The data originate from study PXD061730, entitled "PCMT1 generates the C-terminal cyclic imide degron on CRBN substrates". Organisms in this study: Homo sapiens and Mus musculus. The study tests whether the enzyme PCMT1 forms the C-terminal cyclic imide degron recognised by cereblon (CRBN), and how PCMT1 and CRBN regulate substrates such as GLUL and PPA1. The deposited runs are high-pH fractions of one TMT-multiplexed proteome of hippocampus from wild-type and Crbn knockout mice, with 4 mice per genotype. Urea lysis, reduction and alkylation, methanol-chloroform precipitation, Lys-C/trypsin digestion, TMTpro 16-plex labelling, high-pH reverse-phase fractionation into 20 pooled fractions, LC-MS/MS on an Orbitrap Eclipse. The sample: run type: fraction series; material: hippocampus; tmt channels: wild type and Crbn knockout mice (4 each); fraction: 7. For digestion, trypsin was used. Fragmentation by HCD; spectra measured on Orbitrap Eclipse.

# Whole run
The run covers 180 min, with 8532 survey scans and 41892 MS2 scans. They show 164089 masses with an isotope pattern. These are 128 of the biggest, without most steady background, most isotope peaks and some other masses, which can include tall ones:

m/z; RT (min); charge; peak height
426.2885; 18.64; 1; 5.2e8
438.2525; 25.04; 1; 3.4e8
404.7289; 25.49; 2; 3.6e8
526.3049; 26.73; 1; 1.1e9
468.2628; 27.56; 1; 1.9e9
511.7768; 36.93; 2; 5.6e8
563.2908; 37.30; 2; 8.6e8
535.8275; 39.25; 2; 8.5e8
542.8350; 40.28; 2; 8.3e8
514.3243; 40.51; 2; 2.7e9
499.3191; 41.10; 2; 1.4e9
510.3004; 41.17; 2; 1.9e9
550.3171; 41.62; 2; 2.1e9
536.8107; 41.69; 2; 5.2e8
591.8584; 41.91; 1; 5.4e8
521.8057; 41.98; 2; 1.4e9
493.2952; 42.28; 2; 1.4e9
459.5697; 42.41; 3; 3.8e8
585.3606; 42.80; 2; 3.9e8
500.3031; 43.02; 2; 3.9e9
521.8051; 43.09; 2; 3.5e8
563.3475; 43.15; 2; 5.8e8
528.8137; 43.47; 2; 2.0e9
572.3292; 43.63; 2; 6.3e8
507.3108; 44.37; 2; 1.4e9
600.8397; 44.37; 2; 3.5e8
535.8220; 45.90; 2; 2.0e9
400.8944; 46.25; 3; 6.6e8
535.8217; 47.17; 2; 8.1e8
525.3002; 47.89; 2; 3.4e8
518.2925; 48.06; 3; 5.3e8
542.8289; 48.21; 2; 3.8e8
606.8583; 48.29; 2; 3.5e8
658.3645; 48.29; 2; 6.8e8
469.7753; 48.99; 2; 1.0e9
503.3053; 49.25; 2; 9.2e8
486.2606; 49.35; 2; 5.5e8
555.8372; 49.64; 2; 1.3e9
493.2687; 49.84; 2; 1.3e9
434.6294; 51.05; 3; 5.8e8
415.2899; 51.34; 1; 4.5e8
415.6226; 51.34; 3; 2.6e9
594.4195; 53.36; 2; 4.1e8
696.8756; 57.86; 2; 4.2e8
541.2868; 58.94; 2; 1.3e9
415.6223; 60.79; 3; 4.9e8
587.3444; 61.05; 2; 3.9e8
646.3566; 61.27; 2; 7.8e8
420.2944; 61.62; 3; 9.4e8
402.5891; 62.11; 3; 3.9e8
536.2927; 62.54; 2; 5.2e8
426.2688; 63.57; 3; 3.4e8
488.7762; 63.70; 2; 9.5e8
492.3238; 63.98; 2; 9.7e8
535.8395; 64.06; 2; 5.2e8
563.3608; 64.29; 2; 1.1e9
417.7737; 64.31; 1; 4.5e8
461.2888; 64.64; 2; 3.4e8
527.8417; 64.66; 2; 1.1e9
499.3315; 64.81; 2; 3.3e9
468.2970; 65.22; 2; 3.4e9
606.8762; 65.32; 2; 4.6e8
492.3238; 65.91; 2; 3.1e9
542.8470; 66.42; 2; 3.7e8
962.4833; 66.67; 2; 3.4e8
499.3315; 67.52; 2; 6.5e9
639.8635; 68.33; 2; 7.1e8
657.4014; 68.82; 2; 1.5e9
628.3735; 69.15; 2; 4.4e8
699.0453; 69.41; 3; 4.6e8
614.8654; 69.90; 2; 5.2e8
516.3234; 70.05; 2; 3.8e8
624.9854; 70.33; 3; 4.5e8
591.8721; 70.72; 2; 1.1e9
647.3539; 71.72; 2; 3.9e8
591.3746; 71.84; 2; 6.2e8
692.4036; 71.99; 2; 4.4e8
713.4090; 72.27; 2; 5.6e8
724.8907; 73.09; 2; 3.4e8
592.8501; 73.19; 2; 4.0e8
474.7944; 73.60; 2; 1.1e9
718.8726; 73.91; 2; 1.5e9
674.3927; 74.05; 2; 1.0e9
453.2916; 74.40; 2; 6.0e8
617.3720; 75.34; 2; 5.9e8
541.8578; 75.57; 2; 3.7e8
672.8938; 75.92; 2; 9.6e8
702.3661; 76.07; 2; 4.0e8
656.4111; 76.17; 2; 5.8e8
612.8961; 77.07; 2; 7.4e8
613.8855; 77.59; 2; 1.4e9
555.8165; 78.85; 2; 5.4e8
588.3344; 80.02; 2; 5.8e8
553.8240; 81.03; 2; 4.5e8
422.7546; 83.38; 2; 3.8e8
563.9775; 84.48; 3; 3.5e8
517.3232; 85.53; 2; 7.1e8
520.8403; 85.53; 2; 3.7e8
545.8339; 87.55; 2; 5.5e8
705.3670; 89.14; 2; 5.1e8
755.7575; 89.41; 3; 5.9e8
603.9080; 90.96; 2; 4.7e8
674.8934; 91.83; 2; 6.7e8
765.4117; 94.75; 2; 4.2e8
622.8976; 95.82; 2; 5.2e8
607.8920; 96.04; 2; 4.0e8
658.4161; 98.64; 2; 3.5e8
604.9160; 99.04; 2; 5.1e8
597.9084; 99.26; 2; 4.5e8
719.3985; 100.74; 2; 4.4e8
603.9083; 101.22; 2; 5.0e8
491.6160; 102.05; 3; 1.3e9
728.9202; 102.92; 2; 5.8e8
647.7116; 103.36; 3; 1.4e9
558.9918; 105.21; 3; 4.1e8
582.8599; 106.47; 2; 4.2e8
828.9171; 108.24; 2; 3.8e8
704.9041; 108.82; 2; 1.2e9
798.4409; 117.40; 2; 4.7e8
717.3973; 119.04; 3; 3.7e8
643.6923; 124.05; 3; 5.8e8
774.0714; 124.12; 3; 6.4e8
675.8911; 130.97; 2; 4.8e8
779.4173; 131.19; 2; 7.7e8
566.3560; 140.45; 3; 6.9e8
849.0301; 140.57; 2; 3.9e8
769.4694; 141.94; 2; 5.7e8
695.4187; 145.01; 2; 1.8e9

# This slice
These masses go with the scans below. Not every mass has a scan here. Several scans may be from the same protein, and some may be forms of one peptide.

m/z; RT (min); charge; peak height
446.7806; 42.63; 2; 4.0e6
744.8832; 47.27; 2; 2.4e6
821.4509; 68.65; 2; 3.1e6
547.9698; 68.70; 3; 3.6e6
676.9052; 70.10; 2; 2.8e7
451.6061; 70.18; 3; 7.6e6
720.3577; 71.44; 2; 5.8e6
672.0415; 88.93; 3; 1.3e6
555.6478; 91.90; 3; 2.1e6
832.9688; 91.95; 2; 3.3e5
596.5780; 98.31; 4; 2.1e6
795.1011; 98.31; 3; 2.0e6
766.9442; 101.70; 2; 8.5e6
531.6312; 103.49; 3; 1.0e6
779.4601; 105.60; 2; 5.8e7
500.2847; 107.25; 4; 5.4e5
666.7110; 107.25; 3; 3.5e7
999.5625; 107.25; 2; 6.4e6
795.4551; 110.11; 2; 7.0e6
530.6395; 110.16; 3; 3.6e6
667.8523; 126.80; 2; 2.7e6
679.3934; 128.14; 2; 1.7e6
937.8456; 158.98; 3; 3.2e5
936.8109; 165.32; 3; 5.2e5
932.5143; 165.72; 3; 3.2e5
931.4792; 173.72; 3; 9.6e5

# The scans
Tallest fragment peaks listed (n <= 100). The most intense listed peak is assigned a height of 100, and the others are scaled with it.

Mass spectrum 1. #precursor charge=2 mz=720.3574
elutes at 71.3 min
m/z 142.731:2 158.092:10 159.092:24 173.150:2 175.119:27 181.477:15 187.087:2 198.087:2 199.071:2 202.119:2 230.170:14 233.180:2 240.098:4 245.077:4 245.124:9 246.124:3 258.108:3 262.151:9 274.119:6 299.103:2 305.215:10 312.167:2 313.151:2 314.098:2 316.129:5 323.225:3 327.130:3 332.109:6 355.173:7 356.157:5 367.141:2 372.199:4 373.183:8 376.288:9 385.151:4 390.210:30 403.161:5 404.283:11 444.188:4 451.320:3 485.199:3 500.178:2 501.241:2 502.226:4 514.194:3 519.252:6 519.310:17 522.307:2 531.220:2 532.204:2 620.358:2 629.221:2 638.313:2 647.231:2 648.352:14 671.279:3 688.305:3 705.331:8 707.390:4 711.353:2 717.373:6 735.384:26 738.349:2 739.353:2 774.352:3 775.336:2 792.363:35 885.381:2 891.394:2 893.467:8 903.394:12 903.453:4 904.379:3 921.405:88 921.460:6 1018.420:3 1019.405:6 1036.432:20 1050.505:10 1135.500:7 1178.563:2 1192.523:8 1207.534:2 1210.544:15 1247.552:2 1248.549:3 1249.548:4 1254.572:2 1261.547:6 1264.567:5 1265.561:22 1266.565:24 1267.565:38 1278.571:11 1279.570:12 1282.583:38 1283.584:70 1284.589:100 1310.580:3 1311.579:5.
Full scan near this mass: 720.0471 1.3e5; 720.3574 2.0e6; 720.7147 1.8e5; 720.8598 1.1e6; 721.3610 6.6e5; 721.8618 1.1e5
Labelled peaks:
ion	m/z
y7	921.405
y6	792.363
y3	390.210
y1	175.119
b4	735.384
Imm-W	159.092
y8	1036.432
b2	519.310
b3	648.352
y7-H2O	903.394
b1	404.283
y1-NH3	158.092
b6	1050.505
intact tag	305.215
a1	376.288
y2	262.151
y2-NH3	245.124
y5	705.331
a5	893.467
y3-NH3	373.183
y4	519.252
y8-NH3	1019.405
b4-H2O	717.373
b5	921.460
internal DES	332.109
internal SW	274.119
internal ESW	403.161
internal WE	316.129
internal EQ-H2O	240.098
y3-H2O	372.199
internal DE	245.077
a4	707.390
internal ESW-H2O	385.151
y4-NH3	502.226
b5-H2O	903.453
internal WEQ	444.188
y6-H2O	774.352
internal EQ	258.108
internal SW-CO	246.124
y5-NH3	688.305
y7-NH3	904.379
y8-H2O	1018.420
y6-NH3	775.336
internal DES-H2O	314.098
internal SWEQ	531.220
y4-H2O	501.241
a3	620.358
internal ESWE	532.204
b7	1178.563
precursor-H2O++	711.353
ID: [+304.2071]-VDESWEQSR (very high)
Source protein: RIMS-binding protein 2 (Rimbp2, Q80U40)

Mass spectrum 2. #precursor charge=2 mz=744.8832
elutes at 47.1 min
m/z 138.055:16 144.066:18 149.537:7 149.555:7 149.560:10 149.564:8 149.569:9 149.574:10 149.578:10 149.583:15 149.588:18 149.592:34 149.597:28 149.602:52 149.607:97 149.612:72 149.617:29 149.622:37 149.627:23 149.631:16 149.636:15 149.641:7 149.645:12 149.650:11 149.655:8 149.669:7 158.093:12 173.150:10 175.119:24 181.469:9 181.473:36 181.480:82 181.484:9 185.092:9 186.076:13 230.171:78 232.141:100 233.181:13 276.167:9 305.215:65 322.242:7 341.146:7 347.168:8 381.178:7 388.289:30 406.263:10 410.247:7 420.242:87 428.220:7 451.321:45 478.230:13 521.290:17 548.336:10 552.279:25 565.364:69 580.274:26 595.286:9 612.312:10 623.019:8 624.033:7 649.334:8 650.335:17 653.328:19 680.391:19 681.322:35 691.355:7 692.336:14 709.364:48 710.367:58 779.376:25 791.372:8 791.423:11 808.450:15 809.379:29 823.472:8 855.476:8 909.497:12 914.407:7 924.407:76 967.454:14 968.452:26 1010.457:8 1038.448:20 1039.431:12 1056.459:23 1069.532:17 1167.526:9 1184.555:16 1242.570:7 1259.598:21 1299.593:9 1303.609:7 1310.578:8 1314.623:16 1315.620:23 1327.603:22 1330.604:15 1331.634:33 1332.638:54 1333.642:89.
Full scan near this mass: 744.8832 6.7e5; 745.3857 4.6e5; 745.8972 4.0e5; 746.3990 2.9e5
Labelled peaks:
ion	m/z
b1	420.242
b5	924.407
y2	565.364
intact tag	305.215
y1	451.321
b3	681.322
b4	809.379
b2	580.274
a2	552.279
b6	1038.448
y3	680.391
a3	653.328
y6	1069.532
y4	808.450
y5	909.497
y4-NH3	791.423
y2-NH3	548.336
b4-H2O	791.372
a6	1010.457
ID: [+304.2071]-DC[+57.0215]TQDNK[+304.2071] (very high)
Source protein: Protein-tyrosine kinase 2-beta (Ptk2b, Q9QVP9)

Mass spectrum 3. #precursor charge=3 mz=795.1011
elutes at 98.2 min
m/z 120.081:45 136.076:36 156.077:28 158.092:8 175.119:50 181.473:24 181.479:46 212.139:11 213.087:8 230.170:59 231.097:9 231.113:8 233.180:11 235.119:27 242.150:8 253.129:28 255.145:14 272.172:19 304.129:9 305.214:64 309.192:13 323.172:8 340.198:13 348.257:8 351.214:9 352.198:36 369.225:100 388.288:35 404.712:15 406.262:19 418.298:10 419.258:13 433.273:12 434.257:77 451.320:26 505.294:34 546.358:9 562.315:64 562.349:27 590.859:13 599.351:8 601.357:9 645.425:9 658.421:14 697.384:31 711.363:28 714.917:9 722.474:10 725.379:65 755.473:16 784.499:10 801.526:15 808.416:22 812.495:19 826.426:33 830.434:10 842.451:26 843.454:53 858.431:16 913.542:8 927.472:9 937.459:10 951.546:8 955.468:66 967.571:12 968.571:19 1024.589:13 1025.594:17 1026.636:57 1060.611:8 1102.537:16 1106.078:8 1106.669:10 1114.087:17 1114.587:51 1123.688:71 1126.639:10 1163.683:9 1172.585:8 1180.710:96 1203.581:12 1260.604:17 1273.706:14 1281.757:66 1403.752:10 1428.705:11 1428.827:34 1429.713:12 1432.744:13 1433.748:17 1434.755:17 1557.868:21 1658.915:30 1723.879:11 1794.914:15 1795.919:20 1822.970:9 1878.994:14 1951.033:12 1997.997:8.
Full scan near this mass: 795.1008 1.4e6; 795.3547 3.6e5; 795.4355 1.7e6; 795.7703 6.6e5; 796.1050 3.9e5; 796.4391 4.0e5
Labelled peaks:
ion	m/z
y3	369.225
y8	1180.710
b1	434.257
y7	1123.688
y9	1281.757
b6	955.468
b4	725.379
b3	562.315
intact tag	305.214
y6	1026.636
y1	175.119
Imm-F	120.081
y3-NH3	352.198
Imm-Y	136.076
b2	505.294
y10	1428.827
b5	826.426
a4	697.384
y12	1658.915
y7++	562.349
b5-H2O	808.416
y11	1557.868
a1	406.262
y2	272.172
b9	1260.604
b7	1102.537
internal PPQK[+304.2071]	755.473
y4	801.526
internal PQK[+304.2071]	658.421
y14	1878.994
y2-NH3	255.145
y8++	590.859
b8	1203.581
y7-NH3	1106.669
y4-NH3	784.499
b6-H2O	937.459
y8-NH3	1163.683
y10++	714.917
y3-H2O	351.214
internal TE	231.097
a6	927.472
internal TE-H2O	213.087
internal PPQ	323.172
y1-NH3	158.092
ID: [+304.2071]-EAGYTEFTGPPQK[+304.2071]PPR (very high)
Source protein: Protein-tyrosine kinase 2-beta (Ptk2b, Q9QVP9)

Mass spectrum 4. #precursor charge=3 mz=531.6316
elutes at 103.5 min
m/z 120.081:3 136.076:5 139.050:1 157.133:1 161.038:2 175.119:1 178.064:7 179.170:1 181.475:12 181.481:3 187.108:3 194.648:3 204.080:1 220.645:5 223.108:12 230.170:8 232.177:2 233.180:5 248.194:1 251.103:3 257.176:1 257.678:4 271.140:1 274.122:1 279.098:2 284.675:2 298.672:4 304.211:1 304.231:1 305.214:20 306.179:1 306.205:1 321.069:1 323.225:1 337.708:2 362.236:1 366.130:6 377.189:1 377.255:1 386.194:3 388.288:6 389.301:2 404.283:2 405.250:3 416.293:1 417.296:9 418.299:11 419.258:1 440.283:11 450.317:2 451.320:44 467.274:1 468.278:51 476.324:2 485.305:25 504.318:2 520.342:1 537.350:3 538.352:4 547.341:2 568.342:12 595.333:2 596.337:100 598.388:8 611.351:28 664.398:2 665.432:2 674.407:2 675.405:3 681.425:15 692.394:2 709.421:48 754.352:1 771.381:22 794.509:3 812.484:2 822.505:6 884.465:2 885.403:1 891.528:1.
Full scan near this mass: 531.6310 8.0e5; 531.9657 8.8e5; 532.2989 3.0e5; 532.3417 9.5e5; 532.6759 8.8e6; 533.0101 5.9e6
Labelled peaks:
ion	m/z
b2	596.337
b1	468.278
b3	709.421
y1	451.320
y2	611.351
y3	771.381
intact tag	305.214
a3	681.425
a2	568.342
a1	440.283
b4	822.505
Imm-Y	136.076
a4	794.509
y3++	386.194
y4	884.465
b3-NH3	692.394
y2++	306.179
internal C[+57.0215]C[+57.0215]	321.069
internal LC[+57.0215]	274.122
y3-NH3	754.352
ID: [+304.2071]-YQLLC[+57.0215]C[+57.0215]K[+304.2071] (very high)
Source protein: Tubulin-specific chaperone E (Tbce, Q8CIV8)

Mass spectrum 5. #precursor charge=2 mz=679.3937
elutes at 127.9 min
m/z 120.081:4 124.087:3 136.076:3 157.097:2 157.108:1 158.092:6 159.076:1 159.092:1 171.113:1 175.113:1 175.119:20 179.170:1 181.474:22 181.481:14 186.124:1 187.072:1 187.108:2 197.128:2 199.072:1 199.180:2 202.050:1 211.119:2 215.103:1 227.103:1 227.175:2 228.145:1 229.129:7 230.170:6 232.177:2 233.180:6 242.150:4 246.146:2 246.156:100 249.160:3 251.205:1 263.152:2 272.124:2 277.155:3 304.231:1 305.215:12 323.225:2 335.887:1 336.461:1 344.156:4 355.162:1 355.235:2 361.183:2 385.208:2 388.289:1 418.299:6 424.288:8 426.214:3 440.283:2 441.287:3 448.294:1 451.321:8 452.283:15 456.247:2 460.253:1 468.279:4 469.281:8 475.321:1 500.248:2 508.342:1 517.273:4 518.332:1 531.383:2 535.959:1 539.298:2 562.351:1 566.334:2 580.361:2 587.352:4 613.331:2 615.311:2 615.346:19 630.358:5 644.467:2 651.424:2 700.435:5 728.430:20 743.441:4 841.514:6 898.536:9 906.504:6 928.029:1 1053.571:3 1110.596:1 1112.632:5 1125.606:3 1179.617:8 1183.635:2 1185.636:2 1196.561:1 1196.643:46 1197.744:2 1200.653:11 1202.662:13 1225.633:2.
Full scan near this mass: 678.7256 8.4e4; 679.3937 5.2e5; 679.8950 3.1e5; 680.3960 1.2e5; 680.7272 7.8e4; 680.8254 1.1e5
Labelled peaks:
ion	m/z
y2	246.156
y1	175.119
b3	728.430
b2	615.346
b1	452.283
intact tag	305.215
b5	898.536
a1	424.288
y2-NH3	229.129
y1-NH3	158.092
y8	906.504
b4	841.514
a3	700.435
b7	1112.632
y6	630.358
y5	517.273
Imm-F	120.081
y7	743.441
y3-NH3	344.156
a2	587.352
Imm-Y	136.076
internal YL	277.155
internal YL-CO	249.160
internal GV	157.097
y6-NH3	613.331
y3	361.183
internal VD-CO	187.108
internal LL	227.175
internal LGVD	385.208
y5-NH3	500.248
internal LL-CO	199.180
internal GVD	272.124
internal VD	215.103
y4	460.253
y1-H2O	157.108
internal LG	171.113
y2-H2O	228.145
internal DA	187.072
internal DA-CO	159.076
ID: [+304.2071]-FYLLGVDAR (very high)
Source protein: Sarcosine dehydrogenase, mitochondrial (Sardh, Q99LB7)

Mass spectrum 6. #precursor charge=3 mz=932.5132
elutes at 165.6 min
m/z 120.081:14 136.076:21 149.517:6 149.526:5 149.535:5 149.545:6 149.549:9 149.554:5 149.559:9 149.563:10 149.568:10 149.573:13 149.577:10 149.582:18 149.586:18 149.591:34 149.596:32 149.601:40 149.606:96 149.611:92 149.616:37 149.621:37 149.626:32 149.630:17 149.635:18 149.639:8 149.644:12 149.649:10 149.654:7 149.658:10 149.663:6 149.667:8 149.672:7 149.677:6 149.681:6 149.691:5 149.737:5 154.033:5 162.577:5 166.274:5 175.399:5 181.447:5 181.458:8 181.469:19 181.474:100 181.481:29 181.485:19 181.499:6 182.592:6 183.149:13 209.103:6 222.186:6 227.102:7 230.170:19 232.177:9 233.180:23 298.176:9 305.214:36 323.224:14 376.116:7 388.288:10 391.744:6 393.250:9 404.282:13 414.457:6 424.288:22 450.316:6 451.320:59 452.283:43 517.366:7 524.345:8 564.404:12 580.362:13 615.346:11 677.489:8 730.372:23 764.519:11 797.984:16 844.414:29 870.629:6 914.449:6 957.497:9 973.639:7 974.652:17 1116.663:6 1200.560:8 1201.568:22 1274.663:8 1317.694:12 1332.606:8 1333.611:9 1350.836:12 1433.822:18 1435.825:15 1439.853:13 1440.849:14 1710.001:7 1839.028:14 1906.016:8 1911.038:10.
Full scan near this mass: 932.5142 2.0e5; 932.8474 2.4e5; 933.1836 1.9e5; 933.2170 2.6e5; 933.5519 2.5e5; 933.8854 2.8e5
Labelled peaks:
ion	m/z
y1	451.320
b1	452.283
intact tag	305.214
b4	844.414
b3	730.372
a1	424.288
b7	1201.568
Imm-Y	136.076
y6	974.652
y11++	797.984
y13	1839.028
Imm-F	120.081
y2	564.404
y9	1350.836
b2	615.346
y4	764.519
b5	957.497
internal PLS	298.176
b8 13C	1333.611
y3	677.489
internal PLSLI	524.345
b8	1332.606
y12	1710.001
internal EDM	376.116
ID: [+304.2071]-FYDNIEDMIGYRPLSLIK[+304.2071] (very high)
Source protein: Sodium- and chloride-dependent GABA transporter 3 (Slc6a11, P31650)

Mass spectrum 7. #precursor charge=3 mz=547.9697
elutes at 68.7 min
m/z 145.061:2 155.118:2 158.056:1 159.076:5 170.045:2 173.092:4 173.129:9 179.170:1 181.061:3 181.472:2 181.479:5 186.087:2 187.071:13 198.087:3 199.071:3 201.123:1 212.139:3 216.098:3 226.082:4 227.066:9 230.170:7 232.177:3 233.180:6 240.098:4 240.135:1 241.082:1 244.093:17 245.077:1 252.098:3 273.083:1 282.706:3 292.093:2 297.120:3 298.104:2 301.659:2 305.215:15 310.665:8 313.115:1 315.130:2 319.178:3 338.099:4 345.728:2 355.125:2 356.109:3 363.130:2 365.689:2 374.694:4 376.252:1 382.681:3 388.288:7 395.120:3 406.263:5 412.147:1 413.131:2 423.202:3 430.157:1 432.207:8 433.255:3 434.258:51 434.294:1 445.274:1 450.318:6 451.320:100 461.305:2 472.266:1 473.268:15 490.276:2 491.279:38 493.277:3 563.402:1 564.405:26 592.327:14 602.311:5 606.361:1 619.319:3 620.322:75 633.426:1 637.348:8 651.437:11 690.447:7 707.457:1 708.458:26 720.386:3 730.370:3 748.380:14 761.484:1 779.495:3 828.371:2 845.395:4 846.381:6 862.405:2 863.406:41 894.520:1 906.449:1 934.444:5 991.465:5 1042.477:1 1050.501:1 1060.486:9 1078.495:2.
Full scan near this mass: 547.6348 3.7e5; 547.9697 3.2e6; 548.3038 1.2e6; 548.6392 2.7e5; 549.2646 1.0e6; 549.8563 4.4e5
Labelled peaks:
ion	m/z
y1	451.320
b3	620.322
b1	434.258
b5	863.406
b2	491.279
y2	564.405
y4	708.458
internal QD	244.093
intact tag	305.215
b2-H2O	473.268
b4	748.380
a3	592.327
internal GE	187.071
y3	651.437
internal SL-CO	173.129
b8-H2O	1060.486
y4-H2O	690.447
b5-NH3	846.381
b3-H2O	602.311
a1	406.263
internal GE-CO	159.076
b6	934.444
b7	991.465
b5-H2O	845.395
internal GEQ-H2O	297.120
y5	779.495
internal AGS-H2O	198.087
internal AGS	216.098
b4-H2O	730.370
a4	720.386
y2++	282.706
b8	1078.495
y4-H2O++	345.728
internal GEQ	315.130
internal GS	145.061
y1-NH3	434.294
y5-H2O	761.484
internal GEQD	430.157
y6	894.520
a8	1050.501
y3-H2O	633.426
a6	906.449
internal SL	201.123
ID: [+304.2071]-EGEQDAGSLK[+304.2071] (very high)
Source protein: Zinc finger CCCH domain-containing protein 4 (Zc3h4, Q6ZPZ3)

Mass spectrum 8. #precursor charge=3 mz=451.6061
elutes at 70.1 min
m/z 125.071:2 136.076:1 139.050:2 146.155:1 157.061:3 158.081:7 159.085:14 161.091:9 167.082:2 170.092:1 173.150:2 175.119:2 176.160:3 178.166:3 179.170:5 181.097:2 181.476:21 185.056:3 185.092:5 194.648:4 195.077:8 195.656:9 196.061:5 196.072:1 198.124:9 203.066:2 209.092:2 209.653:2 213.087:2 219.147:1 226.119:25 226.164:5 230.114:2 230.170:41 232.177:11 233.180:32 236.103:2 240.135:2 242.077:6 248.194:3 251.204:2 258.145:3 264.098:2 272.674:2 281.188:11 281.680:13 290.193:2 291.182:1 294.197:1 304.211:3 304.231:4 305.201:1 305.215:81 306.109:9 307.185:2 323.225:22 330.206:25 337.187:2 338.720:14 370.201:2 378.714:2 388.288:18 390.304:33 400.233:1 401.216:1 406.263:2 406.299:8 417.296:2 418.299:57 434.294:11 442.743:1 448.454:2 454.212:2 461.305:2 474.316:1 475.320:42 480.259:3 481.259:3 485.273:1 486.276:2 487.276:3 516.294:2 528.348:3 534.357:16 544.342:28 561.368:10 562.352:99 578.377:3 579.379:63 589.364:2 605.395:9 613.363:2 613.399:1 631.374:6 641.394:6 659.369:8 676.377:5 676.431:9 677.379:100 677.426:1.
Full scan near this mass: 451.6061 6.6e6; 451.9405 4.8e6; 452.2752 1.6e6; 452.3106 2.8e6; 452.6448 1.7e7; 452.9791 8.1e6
Labelled peaks:
ion	m/z
b4	677.379
b3	562.352
intact tag	305.215
y2	579.379
b1	418.299
b2	475.320
a1	390.304
b3-H2O	544.342
internal PQ	226.119
y3-NH3++	330.206
a3	534.357
y3++	338.720
y2-NH3++	281.680
y1-NH3	434.294
y2-H2O	561.368
y3	676.431
internal PQ-CO	198.124
b4-H2O	659.369
internal DP-CO	185.092
y1++	226.164
internal SD-H2O	185.056
y2++	290.193
internal SD	203.066
internal DP	213.087
ID: [+304.2071]-LGSDPQK[+304.2071] (high)
Source protein: Cytosolic non-specific dipeptidase (Cndp2, Q9D1A2)

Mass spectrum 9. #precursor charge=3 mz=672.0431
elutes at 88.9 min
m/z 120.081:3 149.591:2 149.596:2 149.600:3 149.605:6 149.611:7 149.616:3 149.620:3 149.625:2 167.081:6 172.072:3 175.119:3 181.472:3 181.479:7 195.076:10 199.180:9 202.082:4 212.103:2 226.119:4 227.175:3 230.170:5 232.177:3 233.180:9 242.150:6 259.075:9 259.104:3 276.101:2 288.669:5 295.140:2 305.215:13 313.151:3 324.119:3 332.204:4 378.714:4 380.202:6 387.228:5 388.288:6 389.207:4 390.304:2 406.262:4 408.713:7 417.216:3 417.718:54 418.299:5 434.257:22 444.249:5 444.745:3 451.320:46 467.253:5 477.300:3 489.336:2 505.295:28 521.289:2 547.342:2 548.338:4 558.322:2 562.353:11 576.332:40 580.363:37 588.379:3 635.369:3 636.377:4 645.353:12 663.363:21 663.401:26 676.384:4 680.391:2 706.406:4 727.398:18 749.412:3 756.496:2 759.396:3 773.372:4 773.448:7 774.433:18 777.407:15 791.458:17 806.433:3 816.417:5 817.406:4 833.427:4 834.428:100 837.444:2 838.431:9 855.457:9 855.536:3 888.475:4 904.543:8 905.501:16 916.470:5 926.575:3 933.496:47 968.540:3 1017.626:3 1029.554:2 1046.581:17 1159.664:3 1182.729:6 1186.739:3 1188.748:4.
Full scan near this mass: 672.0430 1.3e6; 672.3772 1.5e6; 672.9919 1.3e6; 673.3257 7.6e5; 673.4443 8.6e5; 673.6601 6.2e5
Labelled peaks:
ion	m/z
b6	834.428
b7	933.496
y1	451.320
b3	576.332
y2	580.363
b2	505.295
y3-CH4SO	663.401
b1	434.257
b4	663.363
y3	727.398
b8	1046.581
y4-CH4SO	791.458
a7	905.501
b5	777.407
intact tag	305.215
b4-H2O	645.353
y2-H2O	562.353
y4	855.457
y4-NH3	838.431
internal LI-CO	199.180
y5-CH4SO	904.543
internal IQ	242.150
b6-H2O	816.417
b7-NH3	916.470
a3	548.338
y9++	676.384
a1	406.262
b6-NH3	817.406
internal SN	202.082
a2	477.300
y5	968.540
b5-H2O	759.396
a4	635.369
y6-CH4SO	1017.626
internal SNG	259.104
a6	806.433
internal NG	172.072
internal LI	227.175
b9	1159.664
a5	749.412
y4-H2O	837.444
b8-NH3	1029.554
b3-H2O	558.322
internal QM[+15.9949]	276.101
ID: [+304.2071]-EAASNGVLIQM[+15.9949]EK[+304.2071] (very high)
Source protein: Cerebellin-1 (Cbln1, Q9R171)

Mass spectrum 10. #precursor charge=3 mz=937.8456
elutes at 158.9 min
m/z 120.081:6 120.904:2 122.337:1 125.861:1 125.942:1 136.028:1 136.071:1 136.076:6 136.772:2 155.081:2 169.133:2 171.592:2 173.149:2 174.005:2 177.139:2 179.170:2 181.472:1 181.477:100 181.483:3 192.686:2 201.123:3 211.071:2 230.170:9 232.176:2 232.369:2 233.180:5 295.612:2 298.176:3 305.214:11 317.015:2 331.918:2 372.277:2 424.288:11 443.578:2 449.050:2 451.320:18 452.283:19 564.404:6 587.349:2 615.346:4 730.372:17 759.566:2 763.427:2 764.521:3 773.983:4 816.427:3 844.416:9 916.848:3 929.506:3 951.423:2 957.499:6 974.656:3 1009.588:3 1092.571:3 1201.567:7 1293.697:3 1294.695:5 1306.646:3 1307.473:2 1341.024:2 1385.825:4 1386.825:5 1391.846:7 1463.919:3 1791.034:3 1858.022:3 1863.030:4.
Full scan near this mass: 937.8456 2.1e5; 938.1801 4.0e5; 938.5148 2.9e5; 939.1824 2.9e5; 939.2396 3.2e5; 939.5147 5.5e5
Relative to scan 6, the neutral mass is about 16.00 Da heavier. Shared peaks include that scan's b3, b4, b5, b7, y1, y2, y4 and y6.
Labelled peaks:
ion	m/z
b1	452.283
y1	451.320
b3	730.372
a1	424.288
intact tag	305.214
b4	844.416
b7	1201.567
Imm-F	120.081
Imm-Y	136.076
b5	957.499
y2	564.404
b2	615.346
y10	1463.919
a5	929.506
y6	974.656
internal PLS	298.176
y13-CH4SO	1791.034
y4	764.521
a2	587.349
ID: [+304.2071]-FYDNIEDM[+15.9949]IGYRPLSLIK[+304.2071] (very high)
Source protein: Sodium- and chloride-dependent GABA transporter 3 (Slc6a11, P31650)

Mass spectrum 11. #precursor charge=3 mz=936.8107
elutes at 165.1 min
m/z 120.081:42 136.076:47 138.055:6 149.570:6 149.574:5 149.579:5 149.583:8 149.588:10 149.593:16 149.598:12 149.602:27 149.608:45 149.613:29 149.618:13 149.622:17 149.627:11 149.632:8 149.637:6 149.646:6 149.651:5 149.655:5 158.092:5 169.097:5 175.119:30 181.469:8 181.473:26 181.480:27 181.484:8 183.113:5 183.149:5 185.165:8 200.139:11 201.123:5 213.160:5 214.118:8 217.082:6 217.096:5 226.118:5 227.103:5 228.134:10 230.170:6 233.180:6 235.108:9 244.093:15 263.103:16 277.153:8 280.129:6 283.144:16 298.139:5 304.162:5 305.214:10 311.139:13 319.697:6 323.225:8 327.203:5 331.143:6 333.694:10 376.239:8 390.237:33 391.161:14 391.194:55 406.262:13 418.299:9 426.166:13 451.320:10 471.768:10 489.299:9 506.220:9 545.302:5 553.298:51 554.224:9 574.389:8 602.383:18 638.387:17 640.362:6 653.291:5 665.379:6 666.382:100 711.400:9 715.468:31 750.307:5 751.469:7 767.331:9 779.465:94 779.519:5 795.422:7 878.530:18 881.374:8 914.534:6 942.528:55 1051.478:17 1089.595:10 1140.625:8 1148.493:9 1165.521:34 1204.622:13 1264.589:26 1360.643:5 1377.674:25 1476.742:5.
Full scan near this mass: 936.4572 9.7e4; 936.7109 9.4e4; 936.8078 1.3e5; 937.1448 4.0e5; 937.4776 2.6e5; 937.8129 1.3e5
Labelled peaks:
ion	m/z
b3	666.382
b4	779.465
b5	942.528
y3	391.194
b2	553.298
Imm-Y	136.076
Imm-F	120.081
y10	1165.521
internal IIY	390.237
b4-CH4SO	715.468
y1	175.119
y11	1264.589
y12	1377.674
b5-CH4SO	878.530
b3-CH4SO	602.383
y9	1051.478
a3	638.387
internal YF-CO	283.144
internal FD	263.103
internal DQ	244.093
internal FDQ	391.161
internal YFD	426.166
internal YF	311.139
b7	1204.622
b1	406.262
internal QV-CO	200.139
internal QV	228.134
intact tag	305.214
b6	1089.595
b2-CH4SO	489.299
y6	767.331
internal YFDQ	554.224
y10-NH3	1148.493
internal FD-CO	235.108
y4	506.220
internal IY	277.153
y7	881.374
internal VN	214.118
b7-CH4SO	1140.625
internal VL-CO	185.165
a4	751.469
a5	914.534
internal SE	217.082
y13	1476.742
y1-NH3	158.092
y12-NH3	1360.643
y5	653.291
internal VL	213.160
y6-NH3	750.307
internal LVN	327.203
y2	304.162
ID: [+304.2071]-TM[+15.9949]IIYFDQVLVNIGNNFDSER (very high)
Source protein: Cerebellin-1 (Cbln1, Q9R171)

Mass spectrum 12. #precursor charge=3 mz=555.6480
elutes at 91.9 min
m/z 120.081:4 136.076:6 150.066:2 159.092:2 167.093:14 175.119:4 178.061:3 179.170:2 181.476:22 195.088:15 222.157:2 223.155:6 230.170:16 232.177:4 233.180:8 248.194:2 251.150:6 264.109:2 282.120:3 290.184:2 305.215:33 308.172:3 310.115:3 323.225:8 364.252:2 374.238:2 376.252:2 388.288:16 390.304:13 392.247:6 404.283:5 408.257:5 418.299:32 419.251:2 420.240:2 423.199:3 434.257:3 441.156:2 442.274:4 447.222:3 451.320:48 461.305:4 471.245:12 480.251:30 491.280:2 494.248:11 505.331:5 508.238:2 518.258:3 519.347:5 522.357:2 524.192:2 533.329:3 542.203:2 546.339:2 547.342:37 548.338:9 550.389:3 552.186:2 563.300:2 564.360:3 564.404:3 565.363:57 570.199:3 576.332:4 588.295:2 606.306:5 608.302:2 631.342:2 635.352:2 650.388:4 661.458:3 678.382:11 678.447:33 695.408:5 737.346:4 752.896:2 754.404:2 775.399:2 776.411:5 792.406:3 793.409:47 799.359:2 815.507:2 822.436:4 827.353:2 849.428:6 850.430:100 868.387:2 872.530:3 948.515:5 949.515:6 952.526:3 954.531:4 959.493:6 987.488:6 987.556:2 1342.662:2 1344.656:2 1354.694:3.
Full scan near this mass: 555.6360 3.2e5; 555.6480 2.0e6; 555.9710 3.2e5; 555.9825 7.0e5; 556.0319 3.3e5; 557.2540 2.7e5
Labelled peaks:
ion	m/z
b5	850.430
y2	565.363
y1	451.320
b4	793.409
b2	547.342
intact tag	305.215
y3	678.447
b1	418.299
internal GH	195.088
internal GH-CO	167.093
a1	390.304
b6++	494.248
b3	678.382
y2-NH3	548.338
b6	987.488
a6	959.493
internal HL	251.150
internal HL-CO	223.155
y4++	408.257
a2	519.347
a5	822.436
a3	650.388
internal GHL	308.172
internal DGH	310.115
internal DGHL	423.199
y5	872.530
b4-H2O	775.399
y6	987.556
internal MDGH	441.156
y4	815.507
ID: [+304.2071]-LEMDGHLNK[+304.2071] (very high)
Source protein: 45 kDa calcium-binding protein (Sdf4, Q61112)

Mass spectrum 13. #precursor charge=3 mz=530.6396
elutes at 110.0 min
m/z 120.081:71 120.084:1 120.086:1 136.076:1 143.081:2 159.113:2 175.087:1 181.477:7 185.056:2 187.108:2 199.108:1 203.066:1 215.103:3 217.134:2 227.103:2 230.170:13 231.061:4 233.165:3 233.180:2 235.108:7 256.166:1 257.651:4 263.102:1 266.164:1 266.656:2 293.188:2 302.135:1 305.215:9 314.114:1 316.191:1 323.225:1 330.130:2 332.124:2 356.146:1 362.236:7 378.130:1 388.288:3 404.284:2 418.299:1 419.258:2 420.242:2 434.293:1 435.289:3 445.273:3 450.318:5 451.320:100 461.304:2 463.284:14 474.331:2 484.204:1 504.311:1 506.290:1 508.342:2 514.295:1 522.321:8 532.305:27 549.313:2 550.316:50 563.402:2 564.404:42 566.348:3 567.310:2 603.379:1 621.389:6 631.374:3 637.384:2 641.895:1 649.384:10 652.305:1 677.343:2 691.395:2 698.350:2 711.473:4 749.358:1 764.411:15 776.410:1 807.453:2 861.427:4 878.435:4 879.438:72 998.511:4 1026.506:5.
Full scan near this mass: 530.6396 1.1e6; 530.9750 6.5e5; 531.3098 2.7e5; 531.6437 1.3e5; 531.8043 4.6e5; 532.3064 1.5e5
Labelled peaks:
ion	m/z
y1	451.320
b6	879.438
Imm-F	120.081
b3	550.316
y2	564.404
b3-H2O	532.305
b5	764.411
b2	463.284
b4	649.384
intact tag	305.215
a3	522.321
internal DF-CO	235.108
b1	362.236
a4	621.389
b7	1026.506
a7	998.511
y3	711.473
internal DD	231.061
b6-H2O	861.427
b4-H2O	631.374
internal VD	215.103
b2-H2O	445.273
a2	435.289
internal VDD	330.130
internal SV-CO	159.113
internal SV	187.108
internal DD-CO	203.066
y1-NH3	434.293
internal DF	263.102
internal SVD	302.135
internal DDF	378.130
ID: [+304.2071]-GTSVDDFLK[+304.2071] (very high)
Source protein: RIMS-binding protein 2 (Rimbp2, Q80U40)

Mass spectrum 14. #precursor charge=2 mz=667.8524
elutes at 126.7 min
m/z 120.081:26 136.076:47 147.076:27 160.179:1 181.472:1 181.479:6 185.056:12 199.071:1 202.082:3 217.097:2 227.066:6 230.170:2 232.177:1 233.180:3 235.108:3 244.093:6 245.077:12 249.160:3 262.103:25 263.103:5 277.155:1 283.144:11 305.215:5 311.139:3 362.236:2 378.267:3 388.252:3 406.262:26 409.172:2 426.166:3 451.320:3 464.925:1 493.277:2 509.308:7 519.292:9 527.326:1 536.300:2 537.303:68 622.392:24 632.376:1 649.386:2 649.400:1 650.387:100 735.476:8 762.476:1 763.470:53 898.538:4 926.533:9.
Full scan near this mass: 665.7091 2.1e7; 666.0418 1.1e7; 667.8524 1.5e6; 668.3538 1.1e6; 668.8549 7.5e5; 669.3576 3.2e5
Labelled peaks:
ion	m/z
b3	650.387
b2	537.303
b4	763.470
Imm-Y	136.076
y1	147.076
b1	406.262
Imm-F	120.081
y2	262.103
a3	622.392
y2-NH3	245.077
internal YF-CO	283.144
b5	926.533
b2-H2O	519.292
a4	735.476
a2	509.308
y2-H2O	244.093
internal FD	263.103
intact tag	305.215
a5	898.538
internal FD-CO	235.108
internal IY-CO	249.160
internal YF	311.139
internal YFD	426.166
a1	378.267
y3	409.172
b3-H2O	632.376
internal IY	277.155
ID: [+304.2071]-TMIIYFDQ (very high)
Source protein: Cerebellin-1 (Cbln1, Q9R171)

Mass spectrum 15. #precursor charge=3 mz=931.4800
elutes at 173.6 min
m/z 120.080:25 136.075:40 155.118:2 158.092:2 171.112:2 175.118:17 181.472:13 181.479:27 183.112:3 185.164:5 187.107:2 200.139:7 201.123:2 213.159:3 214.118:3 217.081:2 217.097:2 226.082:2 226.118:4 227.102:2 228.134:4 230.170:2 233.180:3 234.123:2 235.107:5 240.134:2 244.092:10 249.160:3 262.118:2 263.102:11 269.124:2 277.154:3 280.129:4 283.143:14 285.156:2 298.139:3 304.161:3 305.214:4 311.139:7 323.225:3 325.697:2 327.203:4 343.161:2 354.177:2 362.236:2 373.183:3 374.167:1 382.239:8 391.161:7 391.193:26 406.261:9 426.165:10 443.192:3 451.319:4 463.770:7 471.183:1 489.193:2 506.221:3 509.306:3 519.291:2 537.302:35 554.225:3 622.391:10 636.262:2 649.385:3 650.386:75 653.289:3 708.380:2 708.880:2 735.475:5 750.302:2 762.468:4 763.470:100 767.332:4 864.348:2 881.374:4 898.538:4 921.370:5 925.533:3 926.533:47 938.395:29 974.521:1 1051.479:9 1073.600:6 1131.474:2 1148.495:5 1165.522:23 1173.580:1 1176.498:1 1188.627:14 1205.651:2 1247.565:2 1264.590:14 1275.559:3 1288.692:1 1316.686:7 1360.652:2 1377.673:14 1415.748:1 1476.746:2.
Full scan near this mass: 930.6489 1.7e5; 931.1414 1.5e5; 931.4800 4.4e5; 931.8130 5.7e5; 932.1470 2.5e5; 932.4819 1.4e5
Compared with scan 11, the neutral mass is about 15.99 Da lighter. Recurring here: scan 11's y5, y6, y7, y9, y10, y11, y12 and y13. Shifted by that mass: scan 11's b2 to 537.302, b3 to 650.386, b4 to 763.470, b5 to 926.533, b6 to 1073.600.
Labelled peaks:
ion	m/z
b4	763.470
b3	650.386
b5	926.533
Imm-Y	136.075
b2	537.302
y8	938.395
y3	391.193
Imm-F	120.080
y10	1165.522
y1	175.118
b7	1188.627
y11	1264.590
internal YF-CO	283.143
y12	1377.673
internal FD	263.102
a3	622.391
internal DQ	244.092
internal YFD	426.165
b1	406.261
y9	1051.479
internal QV-CO	200.139
b8	1316.686
internal FDQ	391.161
internal YF	311.139
b6	1073.600
y8-NH3	921.370
y10-NH3	1148.495
internal VL-CO	185.164
a4	735.475
internal FD-CO	235.107
y7	881.374
a5	898.538
internal LVN	327.203
y6	767.332
internal QV	228.134
intact tag	305.214
y4	506.221
internal VN	214.118
y5	653.289
internal IY	277.154
y3-H2O	373.183
internal VL	213.159
internal IY-CO	249.160
a2	509.306
internal YFDQ	554.225
y2	304.161
y7-NH3	864.348
internal NF-CO	234.123
y1-NH3	158.092
y12-NH3	1360.652
y11-NH3	1247.565
internal SE	217.081
y6-NH3	750.302
y4-NH3	489.193
internal DQV	343.161
internal IG	171.112
internal NF	262.118
b2-H2O	519.291
internal NIG	285.156
y5-NH3	636.262
y13	1476.746
a8	1288.692
y3-NH3	374.167
b9	1415.748
ID: [+304.2071]-TMIIYFDQVLVNIGNNFDSER (very high)
Source protein: Cerebellin-1 (Cbln1, Q9R171)

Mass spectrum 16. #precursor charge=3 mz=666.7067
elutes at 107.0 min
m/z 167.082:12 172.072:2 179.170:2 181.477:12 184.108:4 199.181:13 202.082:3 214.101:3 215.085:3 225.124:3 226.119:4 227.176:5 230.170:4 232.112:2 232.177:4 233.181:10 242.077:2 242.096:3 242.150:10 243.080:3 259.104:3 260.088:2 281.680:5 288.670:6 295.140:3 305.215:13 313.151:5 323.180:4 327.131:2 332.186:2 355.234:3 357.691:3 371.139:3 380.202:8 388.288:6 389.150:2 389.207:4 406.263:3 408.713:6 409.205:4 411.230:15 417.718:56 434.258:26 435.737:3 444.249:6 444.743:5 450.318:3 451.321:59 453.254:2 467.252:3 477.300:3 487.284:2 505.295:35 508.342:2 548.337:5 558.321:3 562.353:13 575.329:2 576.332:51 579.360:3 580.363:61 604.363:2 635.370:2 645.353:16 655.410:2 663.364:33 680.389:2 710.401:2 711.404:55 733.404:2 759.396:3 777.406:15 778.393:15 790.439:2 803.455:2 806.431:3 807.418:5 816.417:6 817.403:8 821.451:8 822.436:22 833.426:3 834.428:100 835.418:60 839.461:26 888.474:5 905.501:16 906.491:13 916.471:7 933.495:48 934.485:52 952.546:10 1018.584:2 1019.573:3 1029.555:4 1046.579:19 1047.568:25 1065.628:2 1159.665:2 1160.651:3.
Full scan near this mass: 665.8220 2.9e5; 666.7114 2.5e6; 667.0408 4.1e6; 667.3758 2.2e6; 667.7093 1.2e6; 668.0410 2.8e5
Relative to scan 9, this peptide measures about 16.01 Da lighter. The peaks in common include scan 9's b4, b5, b6, b7, b8, b9, y1 and y2. Shifted by that mass: that scan's y3 to 711.404, y4 to 839.461, y5 to 952.546.
Labelled peaks:
ion	m/z
b6	834.428
y2	580.363
y1	451.321
y3	711.404
b3	576.332
b7	933.495
b2	505.295
b4	663.364
b1	434.258
y4	839.461
y4-NH3	822.436
b8	1046.579
b4-H2O	645.353
a7	905.501
b5	777.406
y4-H2O++	411.230
y2-H2O	562.353
intact tag	305.215
internal LI-CO	199.181
y5	952.546
internal IQ	242.150
b6-NH3	817.403
y4-H2O	821.451
b7-NH3	916.471
b6-H2O	816.417
a3	548.337
y2-H2O++	281.680
internal LI	227.176
b8-NH3	1029.555
a2	477.300
a1	406.263
internal SN	202.082
b3-H2O	558.321
internal LIQ	355.234
internal SNG	259.104
b5-H2O	759.396
a6	806.431
internal QME-H2O	371.139
a4	635.370
internal NG	172.072
y6	1065.628
b2-H2O	487.284
internal QME	389.150
b9	1159.665
a8	1018.584
ID: [+304.2071]-EAASNGVLIQMEK[+304.2071] (high)
Source protein: Cerebellin-1 (Cbln1, Q9R171)

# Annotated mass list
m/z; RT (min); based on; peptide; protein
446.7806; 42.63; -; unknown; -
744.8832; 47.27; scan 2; [+304.2071]-DC[+57.0215]TQDNK[+304.2071]; Ptk2b
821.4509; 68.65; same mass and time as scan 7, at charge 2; [+304.2071]-EGEQDAGSLK[+304.2071]; Zc3h4
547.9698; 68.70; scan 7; [+304.2071]-EGEQDAGSLK[+304.2071]; Zc3h4
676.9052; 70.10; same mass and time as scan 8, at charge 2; [+304.2071]-LGSDPQK[+304.2071]; Cndp2
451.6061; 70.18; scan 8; [+304.2071]-LGSDPQK[+304.2071]; Cndp2
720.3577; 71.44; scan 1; [+304.2071]-VDESWEQSR; Rimbp2
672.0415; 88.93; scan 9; [+304.2071]-EAASNGVLIQM[+15.9949]EK[+304.2071]; Cbln1
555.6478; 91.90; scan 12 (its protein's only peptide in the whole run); [+304.2071]-LEMDGHLNK[+304.2071]; Sdf4 (rests on one peptide)
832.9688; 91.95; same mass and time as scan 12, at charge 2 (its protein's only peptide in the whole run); [+304.2071]-LEMDGHLNK[+304.2071]; Sdf4 (rests on one peptide)
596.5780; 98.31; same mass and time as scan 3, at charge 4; [+304.2071]-EAGYTEFTGPPQK[+304.2071]PPR; Ptk2b
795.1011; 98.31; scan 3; [+304.2071]-EAGYTEFTGPPQK[+304.2071]PPR; Ptk2b
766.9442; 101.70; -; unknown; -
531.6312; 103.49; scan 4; [+304.2071]-YQLLC[+57.0215]C[+57.0215]K[+304.2071]; Tbce
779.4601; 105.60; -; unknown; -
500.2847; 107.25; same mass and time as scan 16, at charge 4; [+304.2071]-EAASNGVLIQMEK[+304.2071]; Cbln1
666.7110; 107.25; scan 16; [+304.2071]-EAASNGVLIQMEK[+304.2071]; Cbln1
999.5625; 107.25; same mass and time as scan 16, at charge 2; [+304.2071]-EAASNGVLIQMEK[+304.2071]; Cbln1
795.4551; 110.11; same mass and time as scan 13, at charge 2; [+304.2071]-GTSVDDFLK[+304.2071]; Rimbp2
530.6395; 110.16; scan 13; [+304.2071]-GTSVDDFLK[+304.2071]; Rimbp2
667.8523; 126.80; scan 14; [+304.2071]-TMIIYFDQ; Cbln1
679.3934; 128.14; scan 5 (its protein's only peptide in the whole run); [+304.2071]-FYLLGVDAR; Sardh (rests on one peptide)
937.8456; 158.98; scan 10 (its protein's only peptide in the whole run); [+304.2071]-FYDNIEDM[+15.9949]IGYRPLSLIK[+304.2071]; Slc6a11 (rests on one peptide)
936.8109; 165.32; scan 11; [+304.2071]-TM[+15.9949]IIYFDQVLVNIGNNFDSER; Cbln1
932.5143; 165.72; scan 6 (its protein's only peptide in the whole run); [+304.2071]-FYDNIEDMIGYRPLSLIK[+304.2071]; Slc6a11 (rests on one peptide)
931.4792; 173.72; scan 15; [+304.2071]-TMIIYFDQVLVNIGNNFDSER; Cbln1

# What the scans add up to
- Scans 1 and 13: 2 peptides of RIMS-binding protein 2 (Rimbp2, Q80U40). These scans cover residues 633-641 and 735-743 of its 1072 residues.
- Scans 2 and 3: 2 peptides of Protein-tyrosine kinase 2-beta (Ptk2b, Q9QVP9). These scans cover residues 462-468 and 846-861 of its 1009 residues.
- Scans 9, 11, 14, 15 and 16: 3 peptides of Cerebellin-1 (Cbln1, Q9R171). These scans cover residues 81-101 and 151-163 of its 193 residues.